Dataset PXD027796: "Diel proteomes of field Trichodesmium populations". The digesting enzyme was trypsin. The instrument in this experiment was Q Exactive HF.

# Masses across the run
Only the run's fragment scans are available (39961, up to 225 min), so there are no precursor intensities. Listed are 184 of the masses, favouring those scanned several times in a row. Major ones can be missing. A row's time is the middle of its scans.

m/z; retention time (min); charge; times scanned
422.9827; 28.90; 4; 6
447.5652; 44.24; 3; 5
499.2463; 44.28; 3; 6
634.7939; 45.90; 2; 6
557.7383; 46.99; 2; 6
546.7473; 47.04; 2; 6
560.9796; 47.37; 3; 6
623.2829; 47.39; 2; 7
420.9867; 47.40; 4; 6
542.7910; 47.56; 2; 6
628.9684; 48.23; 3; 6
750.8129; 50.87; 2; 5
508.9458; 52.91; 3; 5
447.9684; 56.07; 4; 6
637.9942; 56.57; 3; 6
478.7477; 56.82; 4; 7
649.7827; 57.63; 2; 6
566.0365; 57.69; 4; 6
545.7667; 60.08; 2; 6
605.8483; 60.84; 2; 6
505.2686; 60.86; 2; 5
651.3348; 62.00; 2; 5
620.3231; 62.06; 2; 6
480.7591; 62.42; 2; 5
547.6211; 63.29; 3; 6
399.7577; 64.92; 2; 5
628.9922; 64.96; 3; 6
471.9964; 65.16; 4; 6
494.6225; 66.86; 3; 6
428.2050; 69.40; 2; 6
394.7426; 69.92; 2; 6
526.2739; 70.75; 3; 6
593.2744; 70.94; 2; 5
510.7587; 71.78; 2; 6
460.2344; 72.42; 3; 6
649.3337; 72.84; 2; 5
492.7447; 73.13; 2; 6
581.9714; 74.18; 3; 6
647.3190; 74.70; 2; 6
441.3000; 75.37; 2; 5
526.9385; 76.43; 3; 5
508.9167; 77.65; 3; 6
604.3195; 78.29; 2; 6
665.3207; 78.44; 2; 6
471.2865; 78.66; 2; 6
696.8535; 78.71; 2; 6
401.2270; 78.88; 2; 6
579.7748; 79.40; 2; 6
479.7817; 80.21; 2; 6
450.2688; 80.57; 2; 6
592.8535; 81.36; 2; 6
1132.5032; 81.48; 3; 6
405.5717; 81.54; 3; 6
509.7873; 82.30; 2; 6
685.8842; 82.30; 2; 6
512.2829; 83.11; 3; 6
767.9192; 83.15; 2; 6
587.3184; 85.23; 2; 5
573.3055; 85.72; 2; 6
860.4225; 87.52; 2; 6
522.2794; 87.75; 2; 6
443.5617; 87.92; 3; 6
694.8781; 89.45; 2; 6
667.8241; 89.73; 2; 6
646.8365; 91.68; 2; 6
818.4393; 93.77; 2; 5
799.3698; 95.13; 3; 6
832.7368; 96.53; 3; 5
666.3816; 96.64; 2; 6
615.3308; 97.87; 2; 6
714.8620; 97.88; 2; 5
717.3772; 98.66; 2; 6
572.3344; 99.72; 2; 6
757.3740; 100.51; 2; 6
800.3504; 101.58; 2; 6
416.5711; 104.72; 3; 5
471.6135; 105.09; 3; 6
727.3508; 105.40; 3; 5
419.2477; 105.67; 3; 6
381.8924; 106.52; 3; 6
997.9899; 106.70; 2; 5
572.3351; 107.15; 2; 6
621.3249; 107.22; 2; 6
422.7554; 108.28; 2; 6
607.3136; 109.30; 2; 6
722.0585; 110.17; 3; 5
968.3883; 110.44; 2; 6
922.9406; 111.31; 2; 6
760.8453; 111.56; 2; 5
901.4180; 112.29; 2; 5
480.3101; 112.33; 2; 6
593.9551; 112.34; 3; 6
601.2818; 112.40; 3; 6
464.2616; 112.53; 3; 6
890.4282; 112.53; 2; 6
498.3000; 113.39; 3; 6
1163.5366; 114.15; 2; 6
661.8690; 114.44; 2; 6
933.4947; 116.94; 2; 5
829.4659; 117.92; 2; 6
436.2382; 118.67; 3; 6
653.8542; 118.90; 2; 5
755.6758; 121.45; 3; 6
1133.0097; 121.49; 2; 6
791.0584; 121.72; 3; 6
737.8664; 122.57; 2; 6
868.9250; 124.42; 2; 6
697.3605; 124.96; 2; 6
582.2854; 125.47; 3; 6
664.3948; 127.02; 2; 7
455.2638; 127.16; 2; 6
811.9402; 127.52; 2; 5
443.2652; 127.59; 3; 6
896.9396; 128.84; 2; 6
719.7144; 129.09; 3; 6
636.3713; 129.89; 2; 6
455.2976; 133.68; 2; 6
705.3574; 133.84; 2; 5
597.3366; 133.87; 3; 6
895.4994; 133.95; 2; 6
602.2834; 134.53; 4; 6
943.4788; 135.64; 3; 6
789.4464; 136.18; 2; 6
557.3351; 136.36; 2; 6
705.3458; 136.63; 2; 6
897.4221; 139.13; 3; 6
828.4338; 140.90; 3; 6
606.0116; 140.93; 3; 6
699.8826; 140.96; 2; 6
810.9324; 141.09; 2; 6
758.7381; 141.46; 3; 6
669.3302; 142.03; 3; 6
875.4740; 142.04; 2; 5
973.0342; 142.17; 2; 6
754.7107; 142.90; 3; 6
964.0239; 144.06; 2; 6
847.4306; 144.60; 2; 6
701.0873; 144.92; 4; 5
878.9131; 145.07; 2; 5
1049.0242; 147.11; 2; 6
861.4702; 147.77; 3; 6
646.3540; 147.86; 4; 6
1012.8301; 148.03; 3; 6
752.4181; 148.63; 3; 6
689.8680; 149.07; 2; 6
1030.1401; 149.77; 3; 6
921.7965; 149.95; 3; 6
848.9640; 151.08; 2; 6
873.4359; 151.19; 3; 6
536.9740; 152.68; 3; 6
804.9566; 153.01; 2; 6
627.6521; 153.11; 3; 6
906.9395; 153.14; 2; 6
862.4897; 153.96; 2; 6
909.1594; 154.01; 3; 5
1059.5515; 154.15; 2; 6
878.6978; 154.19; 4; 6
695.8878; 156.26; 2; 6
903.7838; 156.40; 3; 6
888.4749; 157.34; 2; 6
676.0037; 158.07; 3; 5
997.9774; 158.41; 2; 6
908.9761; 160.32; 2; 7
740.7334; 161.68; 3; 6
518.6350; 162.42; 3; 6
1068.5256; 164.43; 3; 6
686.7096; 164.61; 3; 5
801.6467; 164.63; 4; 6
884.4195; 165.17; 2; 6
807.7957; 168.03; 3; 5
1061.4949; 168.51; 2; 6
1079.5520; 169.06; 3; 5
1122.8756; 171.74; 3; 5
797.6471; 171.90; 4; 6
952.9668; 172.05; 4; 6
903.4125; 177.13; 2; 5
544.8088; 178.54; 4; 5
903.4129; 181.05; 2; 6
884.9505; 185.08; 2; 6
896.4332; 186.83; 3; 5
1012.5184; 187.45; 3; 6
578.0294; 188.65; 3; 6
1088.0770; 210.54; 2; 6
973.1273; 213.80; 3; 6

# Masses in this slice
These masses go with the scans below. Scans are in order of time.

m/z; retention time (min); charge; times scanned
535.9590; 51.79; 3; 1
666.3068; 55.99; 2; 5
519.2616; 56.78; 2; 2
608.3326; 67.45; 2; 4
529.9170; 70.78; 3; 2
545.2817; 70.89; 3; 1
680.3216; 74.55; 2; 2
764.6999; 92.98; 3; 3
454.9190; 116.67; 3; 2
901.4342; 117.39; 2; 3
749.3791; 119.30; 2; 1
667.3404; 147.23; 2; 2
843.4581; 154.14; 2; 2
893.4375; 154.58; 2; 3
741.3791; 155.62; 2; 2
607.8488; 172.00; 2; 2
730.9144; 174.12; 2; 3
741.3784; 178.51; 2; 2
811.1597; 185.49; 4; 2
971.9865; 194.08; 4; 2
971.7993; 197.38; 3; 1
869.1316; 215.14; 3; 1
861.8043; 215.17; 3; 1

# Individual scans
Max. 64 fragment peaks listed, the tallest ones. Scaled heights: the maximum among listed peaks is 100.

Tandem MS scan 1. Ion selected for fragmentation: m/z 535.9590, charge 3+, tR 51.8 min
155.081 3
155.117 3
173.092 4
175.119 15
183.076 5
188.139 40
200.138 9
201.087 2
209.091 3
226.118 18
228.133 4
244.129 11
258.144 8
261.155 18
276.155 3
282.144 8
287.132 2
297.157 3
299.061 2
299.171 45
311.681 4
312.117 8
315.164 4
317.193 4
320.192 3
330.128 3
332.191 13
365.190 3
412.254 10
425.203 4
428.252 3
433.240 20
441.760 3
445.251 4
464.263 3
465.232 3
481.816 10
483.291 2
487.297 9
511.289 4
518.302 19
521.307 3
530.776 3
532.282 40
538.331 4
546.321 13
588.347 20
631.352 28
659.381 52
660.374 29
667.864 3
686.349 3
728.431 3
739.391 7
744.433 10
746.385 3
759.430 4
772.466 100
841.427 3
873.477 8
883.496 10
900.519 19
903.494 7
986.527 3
Peak annotations:
261.155 y2
332.191 y3
433.240 y4
546.321 y5
660.374 y6
759.430 y7
903.494 y9
739.391 y14^2+
200.138 b2
315.164 b3
530.776 b10^2+
244.129 y2-17
986.527 y10-64
297.157 b3-18
538.331 b5-18
686.349 b6-17
287.132 int(TAN)
428.252 int(ADKL)
Leading candidate: KADKLM[Oxidation]SGVNITANK
Estimated confidence: 99%
Not ruled out: none found

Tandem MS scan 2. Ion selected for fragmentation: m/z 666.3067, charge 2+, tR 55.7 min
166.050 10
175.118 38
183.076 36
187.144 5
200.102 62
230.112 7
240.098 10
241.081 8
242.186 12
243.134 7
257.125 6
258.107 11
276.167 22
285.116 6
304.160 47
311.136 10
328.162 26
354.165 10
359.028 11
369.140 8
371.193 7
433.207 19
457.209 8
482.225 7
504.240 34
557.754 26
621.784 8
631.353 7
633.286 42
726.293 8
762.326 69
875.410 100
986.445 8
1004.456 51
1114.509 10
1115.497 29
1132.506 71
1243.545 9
Peak annotations:
175.118 y1
304.160 y2
433.207 y3
504.240 y4
633.286 y5
762.326 y6
875.410 y7
1004.456 y8
1132.506 y9
200.102 b2
328.162 b3
457.209 b4
986.445 y8-18
1114.509 y9-18
1115.497 y9-17
557.754 y9-18^2+
1243.545 y10-17
621.784 y10-18^2+
183.076 b2-17
311.136 b3-17
230.112 int(QE-28)
240.098 int(QE-18)
243.134 int(EL)
257.125 int(QQ)
258.107 int(QE)
371.193 int(QEL)
Leading candidate: AQQELEEAEER
Estimated confidence: 99%
Not ruled out: none found

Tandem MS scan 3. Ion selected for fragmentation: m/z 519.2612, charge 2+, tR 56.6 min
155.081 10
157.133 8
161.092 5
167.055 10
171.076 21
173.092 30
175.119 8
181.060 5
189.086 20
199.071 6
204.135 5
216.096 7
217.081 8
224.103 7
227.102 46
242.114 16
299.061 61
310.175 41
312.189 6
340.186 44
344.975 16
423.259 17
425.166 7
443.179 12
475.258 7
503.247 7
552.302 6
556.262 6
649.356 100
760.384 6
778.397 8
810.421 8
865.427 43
Peak annotations:
310.175 y2
423.259 y3
552.302 y4
649.356 y5
778.397 y6
865.427 y7
173.092 b2
760.384 y6-18
155.081 b2-18
242.114 b3-18
161.092 int(TS-28)
171.076 int(TS-18)
189.086 int(TS)
199.071 int(SE-18)
217.081 int(SE)
227.102 int(EP)
340.186 int(PEI)
443.179 int(SEPE)
503.247 int(PEIY)
Leading candidate: ATSEPEIYK
Estimated confidence: 99%
Not ruled out: none found

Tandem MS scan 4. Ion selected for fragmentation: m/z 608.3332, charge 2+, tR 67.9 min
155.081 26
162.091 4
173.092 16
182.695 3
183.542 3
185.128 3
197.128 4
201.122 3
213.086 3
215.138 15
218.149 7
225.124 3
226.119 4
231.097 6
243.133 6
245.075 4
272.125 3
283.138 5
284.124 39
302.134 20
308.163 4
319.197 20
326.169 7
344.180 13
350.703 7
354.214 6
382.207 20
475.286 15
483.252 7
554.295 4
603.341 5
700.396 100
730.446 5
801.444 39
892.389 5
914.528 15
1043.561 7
Peak annotations:
218.149 y2
319.197 y3
475.286 y5
603.341 y6
700.396 y7
350.703 y7^2+
801.444 y8
914.528 y9
1043.561 y10
173.092 b2
302.134 b3
201.122 y2-17
155.081 b2-18
284.124 b3-18
197.128 int(LT-18)
213.086 int(TE-18)
215.138 int(LT)
225.124 int(EL-18)
226.119 int(PQ)
231.097 int(TE)
243.133 int(EL)
283.138 int(PQG)
326.169 int(TEL-18)
344.180 int(TEL)
382.207 int(PQGV)
483.252 int(PQGVT)
554.295 int(PQGVTA)
Leading candidate: ATELTPQGVTAK
Estimated confidence: 99%
Not ruled out: none found

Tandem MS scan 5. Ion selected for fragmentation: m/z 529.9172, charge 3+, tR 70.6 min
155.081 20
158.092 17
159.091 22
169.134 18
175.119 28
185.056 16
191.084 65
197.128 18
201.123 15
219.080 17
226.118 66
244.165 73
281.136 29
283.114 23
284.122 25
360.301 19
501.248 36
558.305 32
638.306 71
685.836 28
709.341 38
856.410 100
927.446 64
Peak annotations:
501.248 y3
638.306 y4
709.341 y5
856.410 y6
927.446 y7
219.080 b2
155.081 b2-64
284.122 b3-64
191.084 a2
Leading candidate: M[Oxidation]AEANKAFAHYRY
Estimated confidence: 99%
Not ruled out: none found

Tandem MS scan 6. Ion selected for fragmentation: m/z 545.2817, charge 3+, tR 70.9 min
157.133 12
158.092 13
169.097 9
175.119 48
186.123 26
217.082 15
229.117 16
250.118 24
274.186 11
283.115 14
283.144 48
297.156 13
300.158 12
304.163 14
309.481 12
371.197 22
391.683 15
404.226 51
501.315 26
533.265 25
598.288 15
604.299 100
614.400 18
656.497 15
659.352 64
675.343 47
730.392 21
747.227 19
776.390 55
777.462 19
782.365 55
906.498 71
Peak annotations:
175.119 y1
404.226 y4
533.265 y5
604.299 y6
675.343 y7
776.390 y8
186.123 b1
659.352 b6
730.392 b7
158.092 y1-17
217.082 int(ES)
Leading candidate: [Carbamidomethyl]-KGTPFAAQTAAESAAR
Estimated confidence: 55%
Not ruled out: K[Carbamidomethyl]GTPFAAQTAAESAAR (15%)
The doubt is over which residue is modified.

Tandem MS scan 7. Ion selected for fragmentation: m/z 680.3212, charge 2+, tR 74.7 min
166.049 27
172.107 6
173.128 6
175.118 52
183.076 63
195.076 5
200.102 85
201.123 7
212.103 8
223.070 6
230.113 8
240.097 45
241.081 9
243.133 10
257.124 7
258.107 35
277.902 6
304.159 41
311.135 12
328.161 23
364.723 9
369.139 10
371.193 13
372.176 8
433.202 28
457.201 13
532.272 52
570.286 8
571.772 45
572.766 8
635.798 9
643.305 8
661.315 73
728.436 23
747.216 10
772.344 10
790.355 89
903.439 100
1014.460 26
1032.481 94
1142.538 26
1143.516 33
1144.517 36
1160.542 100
Relative to scan 2, the neutral mass is about 28.03 Da heavier. Recurring here: that scan's b2, b3, b4 and y1. Shifted by that mass: that scan's y4 to 532.272, y5 to 661.315, y6 to 790.355, y7 to 903.439, y8 to 1032.481.
Peak annotations:
175.118 y1
532.272 y4
661.315 y5
790.355 y6
903.439 y7
1032.481 y8
1160.542 y9
200.102 b2
328.161 b3
457.201 b4
570.286 b5
643.305 y5-18
772.344 y6-18
1142.538 y9-18
1143.516 y9-17
571.772 y9-18^2+
635.798 y10-18^2+
183.076 b2-17
311.135 b3-17
172.107 a2
230.113 int(QE-28)
240.097 int(QE-18)
243.133 int(EL)
257.124 int(QQ)
258.107 int(QE)
371.193 int(QEL)
372.176 int(ELE)
1144.517 y9-17 isotope
Leading candidate: AQQELEEAE[Methyl]E[Methyl]R
Estimated confidence: 75%
Not ruled out: AQQELEE[Methyl]AE[Methyl]ER (10%)
The doubt is over which residue is modified.

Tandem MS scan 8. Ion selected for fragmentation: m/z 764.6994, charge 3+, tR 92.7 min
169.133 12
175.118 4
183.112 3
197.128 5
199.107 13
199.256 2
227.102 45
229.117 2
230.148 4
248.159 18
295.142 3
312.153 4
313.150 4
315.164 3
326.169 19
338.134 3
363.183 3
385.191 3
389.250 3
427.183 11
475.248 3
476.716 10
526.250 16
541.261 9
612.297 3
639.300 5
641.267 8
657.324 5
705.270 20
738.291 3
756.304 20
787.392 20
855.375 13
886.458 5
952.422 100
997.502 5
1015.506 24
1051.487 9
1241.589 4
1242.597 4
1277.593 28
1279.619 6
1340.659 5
Peak annotations: none made
Leading candidate: no confident match

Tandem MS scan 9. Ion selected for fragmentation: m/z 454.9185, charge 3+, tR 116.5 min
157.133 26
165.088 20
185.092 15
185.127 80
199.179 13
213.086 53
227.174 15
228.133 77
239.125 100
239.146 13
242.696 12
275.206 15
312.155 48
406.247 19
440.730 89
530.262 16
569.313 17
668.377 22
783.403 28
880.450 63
Peak annotations:
275.206 y2
406.247 y3
569.313 y4
668.377 y5
783.403 y6
880.450 y7
440.730 y7^2+
228.133 b3
157.133 int(LA-28)
185.092 int(PD-28)
185.127 int(LA)
199.179 int(LL-28)
213.086 int(PD)
227.174 int(LL)
312.155 int(PDV)
Leading candidate: GGLLAAPDVYMKK
Estimated confidence: 99%
Not ruled out: none found

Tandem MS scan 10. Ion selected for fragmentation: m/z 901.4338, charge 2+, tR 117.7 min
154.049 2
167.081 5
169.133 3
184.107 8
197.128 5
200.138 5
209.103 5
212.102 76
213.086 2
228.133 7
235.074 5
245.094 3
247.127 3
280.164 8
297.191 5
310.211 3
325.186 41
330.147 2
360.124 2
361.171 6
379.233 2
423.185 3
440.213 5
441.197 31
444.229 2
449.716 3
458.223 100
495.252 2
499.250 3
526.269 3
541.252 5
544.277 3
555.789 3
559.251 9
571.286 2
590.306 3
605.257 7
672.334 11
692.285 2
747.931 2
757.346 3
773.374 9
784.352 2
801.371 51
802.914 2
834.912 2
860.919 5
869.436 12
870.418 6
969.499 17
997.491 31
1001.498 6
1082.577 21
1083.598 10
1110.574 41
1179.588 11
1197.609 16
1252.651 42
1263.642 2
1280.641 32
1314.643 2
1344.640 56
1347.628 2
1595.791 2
Peak annotations:
247.127 y2
361.171 y3
458.223 y4
605.257 y5
692.285 y6
1001.498 y9
571.286 b5
672.334 b6
801.371 b7
449.716 b8^2+
997.491 b9
499.250 b9^2+
1110.574 b10
555.789 b10^2+
1197.609 b11
1344.640 b12
834.912 b15^2+
440.213 y4-18
441.197 y4-17
784.352 b7-17
1179.588 b11-18
590.306 b11-18^2+
1280.641 b12-64
773.374 a7
969.499 a9
1082.577 a10
869.436 prec-64^2+
169.133 int(PV-28)
184.107 int(PN-28)
197.128 int(PV)
200.138 int(NL-28)
212.102 int(PN)
228.133 int(NL)
235.074 int(SM[Oxidation])
245.094 int(M[Oxidation]P)
310.211 int(PVL)
325.186 int(PNL)
544.277 int(PVLSM[Oxidation])
Leading candidate: GLDRETEPVLSM[Oxidation]PNLD
Estimated confidence: 99%
Not ruled out: none found

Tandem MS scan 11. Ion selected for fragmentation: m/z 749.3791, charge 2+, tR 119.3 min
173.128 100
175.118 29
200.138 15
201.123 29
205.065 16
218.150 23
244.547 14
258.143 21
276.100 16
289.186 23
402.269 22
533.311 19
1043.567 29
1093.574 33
Peak annotations:
218.150 y2
289.186 y3
402.269 y4
533.311 y5
1093.574 y10
201.123 b2
258.143 b3
200.138 y2-18
173.128 a2
205.065 int(GM[Oxidation])
276.100 int(M[Oxidation]Q)
Leading candidate: SIGM[Oxidation]AM[Oxidation]QTLMLAAK
Estimated confidence: 90%
Not ruled out: SIGM[Oxidation]AMQTLM[Oxidation]LAAK (5%)
The doubt is over which residue is modified.

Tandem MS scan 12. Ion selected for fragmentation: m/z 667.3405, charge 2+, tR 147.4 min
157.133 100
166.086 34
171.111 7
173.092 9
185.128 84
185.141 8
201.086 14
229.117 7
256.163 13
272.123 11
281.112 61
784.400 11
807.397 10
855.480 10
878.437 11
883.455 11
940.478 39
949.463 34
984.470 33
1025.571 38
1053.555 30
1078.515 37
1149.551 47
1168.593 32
Peak annotations:
166.086 y1
281.112 y2
807.397 y7
878.437 y8
949.463 y9
1078.515 y10
1149.551 y11
185.128 b2
256.163 b3
883.455 b9
940.478 b10
1053.555 b11
1168.593 b12
157.133 a2
1025.571 a11
171.111 int(GL)
173.092 int(AE-28)
201.086 int(AE)
229.117 int(LD)
272.123 int(AEA)
Leading candidate: ALAEAAREAGLDF
Estimated confidence: 99%
Not ruled out: none found

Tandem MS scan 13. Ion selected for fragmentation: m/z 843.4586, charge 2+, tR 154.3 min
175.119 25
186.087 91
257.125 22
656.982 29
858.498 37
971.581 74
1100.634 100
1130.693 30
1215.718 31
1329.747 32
Peak annotations:
175.119 y1
858.498 y7
971.581 y8
1100.634 y9
186.087 b2
257.125 b3
Leading candidate: GQATDIEIEAKEILR
Estimated confidence: 90%
Not ruled out: none found

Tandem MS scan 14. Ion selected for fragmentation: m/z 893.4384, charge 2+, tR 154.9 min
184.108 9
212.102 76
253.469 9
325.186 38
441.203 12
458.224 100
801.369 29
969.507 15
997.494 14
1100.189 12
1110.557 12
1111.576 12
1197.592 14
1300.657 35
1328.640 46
Against scan 10, this peptide measures about 15.99 Da lighter. Shared peaks include scan 10's b7, b9, b10, b11 and y4. Shifted by that mass: that scan's b12 to 1328.640.
Peak annotations:
458.224 y4
801.369 b7
997.494 b9
1110.557 b10
1197.592 b11
1328.640 b12
441.203 y4-17
184.108 int(PN-28)
212.102 int(PN)
325.186 int(PNL)
Leading candidate: GLDRETEPVLSMPNLD
Estimated confidence: 90%
Not ruled out: none found

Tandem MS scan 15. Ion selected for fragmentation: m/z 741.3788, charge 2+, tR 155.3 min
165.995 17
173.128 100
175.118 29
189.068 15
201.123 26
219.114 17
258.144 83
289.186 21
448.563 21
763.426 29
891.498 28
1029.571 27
Against scan 11, the neutral mass is about 16.00 Da lighter. The peaks in common include scan 11's b2, b3 and y3.
Peak annotations:
289.186 y3
763.426 y7
891.498 y8
201.123 b2
258.144 b3
1029.571 y10-64
173.128 a2
189.068 int(GM)
Leading candidate: SIGMAMQTLM[Oxidation]LAAK
Estimated confidence: 85%
Not ruled out: none found

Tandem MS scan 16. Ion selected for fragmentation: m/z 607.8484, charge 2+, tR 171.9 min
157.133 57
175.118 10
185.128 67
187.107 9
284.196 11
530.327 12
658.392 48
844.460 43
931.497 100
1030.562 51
Peak annotations:
175.118 y1
658.392 y5
844.460 y6
931.497 y7
1030.562 y8
185.128 b2
284.196 b3
157.133 a2
187.107 int(VS)
Leading candidate: ALVSWNE[Methyl]IIR
Estimated confidence: 70%
Not ruled out: none found

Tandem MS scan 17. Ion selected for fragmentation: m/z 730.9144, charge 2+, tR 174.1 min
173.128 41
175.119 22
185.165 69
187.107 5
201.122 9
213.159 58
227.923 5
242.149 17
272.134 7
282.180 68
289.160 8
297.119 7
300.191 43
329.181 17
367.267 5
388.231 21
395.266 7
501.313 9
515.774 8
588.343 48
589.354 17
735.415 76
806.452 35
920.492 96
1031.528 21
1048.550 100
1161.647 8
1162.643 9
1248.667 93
Peak annotations:
175.119 y1
289.160 y2
388.231 y3
501.313 y4
588.343 y5
735.415 y6
806.452 y7
920.492 y8
1048.550 y9
1161.647 y10
1248.667 y11
213.159 b2
300.191 b3
272.134 y2-17
1031.528 y9-17
515.774 y9-18^2+
282.180 b3-18
395.266 b4-18
185.165 a2
173.128 int(SI-28)
187.107 int(VS)
201.122 int(SI)
242.149 int(IQ)
329.181 int(SIQ)
1162.643 y10 isotope
Leading candidate: IVSIQNAFSLVNR
Estimated confidence: 99%
Not ruled out: none found

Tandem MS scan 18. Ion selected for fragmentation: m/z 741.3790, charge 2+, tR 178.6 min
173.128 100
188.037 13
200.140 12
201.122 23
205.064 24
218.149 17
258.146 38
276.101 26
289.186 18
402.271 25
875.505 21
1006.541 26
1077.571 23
The same precursor as scan 15, but 23 min later. A modification may sit on another residue here, which would move the fragments between the two sites. Recurring here: that scan's b2, b3 and y3.
Peak annotations:
218.149 y2
289.186 y3
402.271 y4
875.505 y8
1006.541 y9
1077.571 y10
201.122 b2
258.146 b3
200.140 y2-18
173.128 a2
205.064 int(GM[Oxidation])
276.101 int(GM[Oxidation]A)
Leading candidate: SIGM[Oxidation]AMQTLMLAAK
Estimated confidence: 98%
Not ruled out: none found

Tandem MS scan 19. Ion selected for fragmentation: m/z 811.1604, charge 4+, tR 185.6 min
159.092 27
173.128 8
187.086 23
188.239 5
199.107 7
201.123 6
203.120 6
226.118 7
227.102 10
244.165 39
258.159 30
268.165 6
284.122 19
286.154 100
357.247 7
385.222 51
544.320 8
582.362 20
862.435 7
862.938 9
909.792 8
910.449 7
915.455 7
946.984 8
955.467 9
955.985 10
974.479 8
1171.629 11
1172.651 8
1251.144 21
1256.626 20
Peak annotations:
244.165 y2
357.247 y3
582.362 y5
1171.629 y10
862.435 y15^2+
955.467 y16^2+
286.154 b2
385.222 b3
258.159 a2
173.128 int(SL-28)
199.107 int(PE-28)
201.123 int(SL)
226.118 int(QP)
227.102 int(PE)
284.122 int(PEG)
159.092 immonium W
862.938 y15^2+ isotope
Leading candidate: VWVMPEGYGSLLWTEANHGKEFQPQLPK
Estimated confidence: 90%
Not ruled out: none found

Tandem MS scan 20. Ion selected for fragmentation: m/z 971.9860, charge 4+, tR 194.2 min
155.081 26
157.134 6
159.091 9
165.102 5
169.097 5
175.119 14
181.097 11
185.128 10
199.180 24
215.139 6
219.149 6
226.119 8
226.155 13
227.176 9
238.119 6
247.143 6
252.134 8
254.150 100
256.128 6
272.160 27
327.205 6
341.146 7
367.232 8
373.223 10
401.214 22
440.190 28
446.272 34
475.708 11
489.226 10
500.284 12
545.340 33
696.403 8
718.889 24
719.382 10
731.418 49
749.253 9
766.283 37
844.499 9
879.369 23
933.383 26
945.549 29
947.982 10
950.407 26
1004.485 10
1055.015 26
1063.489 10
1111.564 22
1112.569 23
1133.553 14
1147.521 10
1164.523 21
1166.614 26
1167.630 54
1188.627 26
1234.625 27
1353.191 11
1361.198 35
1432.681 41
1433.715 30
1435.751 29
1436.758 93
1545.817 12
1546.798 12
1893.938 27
Peak annotations:
175.119 y1
446.272 y4
545.340 y5
731.418 y6
844.499 y7
945.549 y8
1188.627 y10
1432.681 y12
1545.817 y13
1893.938 y16
1004.485 y17^2+
1055.015 y18^2+
1111.564 y19^2+
1234.625 y21^2+
1361.198 y24^2+
766.283 b6
879.369 b7
950.407 b8
1063.489 b9
1164.523 b10
749.253 b6-17
933.383 b8-17
1147.521 b10-17
155.081 int(PG)
157.134 int(IA-28)
185.128 int(IA)
215.139 int(IT)
219.149 int(VF-28)
238.119 int(TPG-18)
247.143 int(VF)
254.150 int(PGV)
256.128 int(TPG)
272.160 int(GTI)
401.214 int(TLW)
500.284 int(TLWV)
159.091 immonium W
Leading candidate: FQM[Oxidation]NDNIAITPGVFVITNPNHIEDNETLWVGTIR
Estimated confidence: 99%
Not ruled out: none found

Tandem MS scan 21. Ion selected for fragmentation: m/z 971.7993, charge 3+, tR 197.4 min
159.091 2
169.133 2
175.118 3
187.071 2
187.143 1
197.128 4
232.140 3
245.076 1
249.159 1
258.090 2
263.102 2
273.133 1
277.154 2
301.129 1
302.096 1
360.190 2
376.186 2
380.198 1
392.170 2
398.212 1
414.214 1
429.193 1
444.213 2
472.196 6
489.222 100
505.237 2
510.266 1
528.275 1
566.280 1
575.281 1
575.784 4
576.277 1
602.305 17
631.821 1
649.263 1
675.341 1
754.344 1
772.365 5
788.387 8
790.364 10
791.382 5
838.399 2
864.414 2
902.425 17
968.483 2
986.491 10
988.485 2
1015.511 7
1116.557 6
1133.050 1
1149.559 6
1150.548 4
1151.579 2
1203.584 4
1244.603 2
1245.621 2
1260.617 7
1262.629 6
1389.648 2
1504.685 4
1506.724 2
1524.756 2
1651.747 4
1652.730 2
Peak annotations:
175.118 y1
232.140 y2
392.170 y3
489.222 y4
602.305 y5
788.387 y6
902.425 y7
1015.511 y8
1116.557 y9
1203.584 y10
1260.617 y11
1389.648 y12
1504.685 y13
1651.747 y14
187.071 b2
528.275 b5
675.341 b6
790.364 b7
444.213 b8^2+
986.491 b9
1149.559 b10
575.281 b10^2+
1262.629 b11
631.821 b11^2+
472.196 y4-17
510.266 b5-18
772.365 b7-18
968.483 b9-18
566.280 b10-18^2+
1245.621 b11-17
1506.724 b13-18
169.133 int(PV-28)
197.128 int(PV)
245.076 int(DE)
249.159 int(YL-28)
258.090 int(PC[Carbamidomethyl])
263.102 int(FD)
273.133 int(NW-28)
277.154 int(YL)
301.129 int(NW)
302.096 int(DEG)
360.190 int(PVY)
376.186 int(LFD)
414.214 int(INW)
505.237 int(KNFD)
159.091 immonium W
Leading candidate: EGVKNFDPVYLFDEGSTINWIPC[Carbamidomethyl]GR
Estimated confidence: 99%
Not ruled out: none found

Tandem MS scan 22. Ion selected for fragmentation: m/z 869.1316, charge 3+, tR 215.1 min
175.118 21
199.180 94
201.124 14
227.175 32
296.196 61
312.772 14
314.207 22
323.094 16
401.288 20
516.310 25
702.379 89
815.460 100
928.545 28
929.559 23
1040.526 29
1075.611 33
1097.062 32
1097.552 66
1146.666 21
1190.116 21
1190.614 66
Peak annotations:
175.118 y1
401.288 y3
516.310 y4
702.379 y6
815.460 y7
928.545 y8
1075.611 y9
1146.666 y10
1040.526 y18^2+
1097.062 y19^2+
1190.116 y21^2+
227.175 b2
314.207 b3
296.196 b3-18
199.180 a2
201.124 int(LS)
Leading candidate: LLSVINDQTPVQEAFIIADDILR + a sodium ion in place of a proton (+21.982 Da) (site open)
Estimated confidence: 90%
Not ruled out: none found

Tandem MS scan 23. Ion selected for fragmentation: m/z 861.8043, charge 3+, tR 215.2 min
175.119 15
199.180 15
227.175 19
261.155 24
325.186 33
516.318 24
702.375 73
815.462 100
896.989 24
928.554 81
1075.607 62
Relative to scan 22, this peptide measures about 21.98 Da lighter. The peaks in common include that scan's b2, y1, y4, y6, y7, y8 and y9.
Peak annotations:
175.119 y1
516.318 y4
702.375 y6
815.462 y7
928.554 y8
1075.607 y9
227.175 b2
199.180 a2
325.186 int(PVQ)
Leading candidate: LLSVINDQTPVQEAFIIADDILR
Estimated confidence: 90%
Not ruled out: none found

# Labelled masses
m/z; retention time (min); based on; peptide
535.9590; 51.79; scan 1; KADKLM[Oxidation]SGVNITANK
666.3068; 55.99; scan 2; AQQELEEAEER
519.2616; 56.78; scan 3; ATSEPEIYK
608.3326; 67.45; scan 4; ATELTPQGVTAK
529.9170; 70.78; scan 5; M[Oxidation]AEANKAFAHYRY
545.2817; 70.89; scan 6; [Carbamidomethyl]-KGTPFAAQTAAESAAR (uncertain)
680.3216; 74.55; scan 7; AQQELEEAE[Methyl]E[Methyl]R (site uncertain)
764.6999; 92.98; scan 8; no label
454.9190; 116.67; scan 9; GGLLAAPDVYMKK
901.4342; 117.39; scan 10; GLDRETEPVLSM[Oxidation]PNLD
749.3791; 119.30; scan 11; SIGM[Oxidation]AM[Oxidation]QTLMLAAK (site uncertain)
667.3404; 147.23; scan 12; ALAEAAREAGLDF
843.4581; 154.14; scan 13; GQATDIEIEAKEILR
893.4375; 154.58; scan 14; GLDRETEPVLSMPNLD
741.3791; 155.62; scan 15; SIGMAMQTLM[Oxidation]LAAK
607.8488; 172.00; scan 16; ALVSWNE[Methyl]IIR (uncertain)
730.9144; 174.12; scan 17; IVSIQNAFSLVNR
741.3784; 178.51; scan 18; SIGM[Oxidation]AMQTLMLAAK
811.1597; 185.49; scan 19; VWVMPEGYGSLLWTEANHGKEFQPQLPK
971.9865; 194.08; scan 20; FQM[Oxidation]NDNIAITPGVFVITNPNHIEDNETLWVGTIR
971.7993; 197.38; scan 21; EGVKNFDPVYLFDEGSTINWIPC[Carbamidomethyl]GR
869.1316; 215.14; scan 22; LLSVINDQTPVQEAFIIADDILR with a sodium ion in place of a proton (+21.982 Da); the site is not settled
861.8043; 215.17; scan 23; LLSVINDQTPVQEAFIIADDILR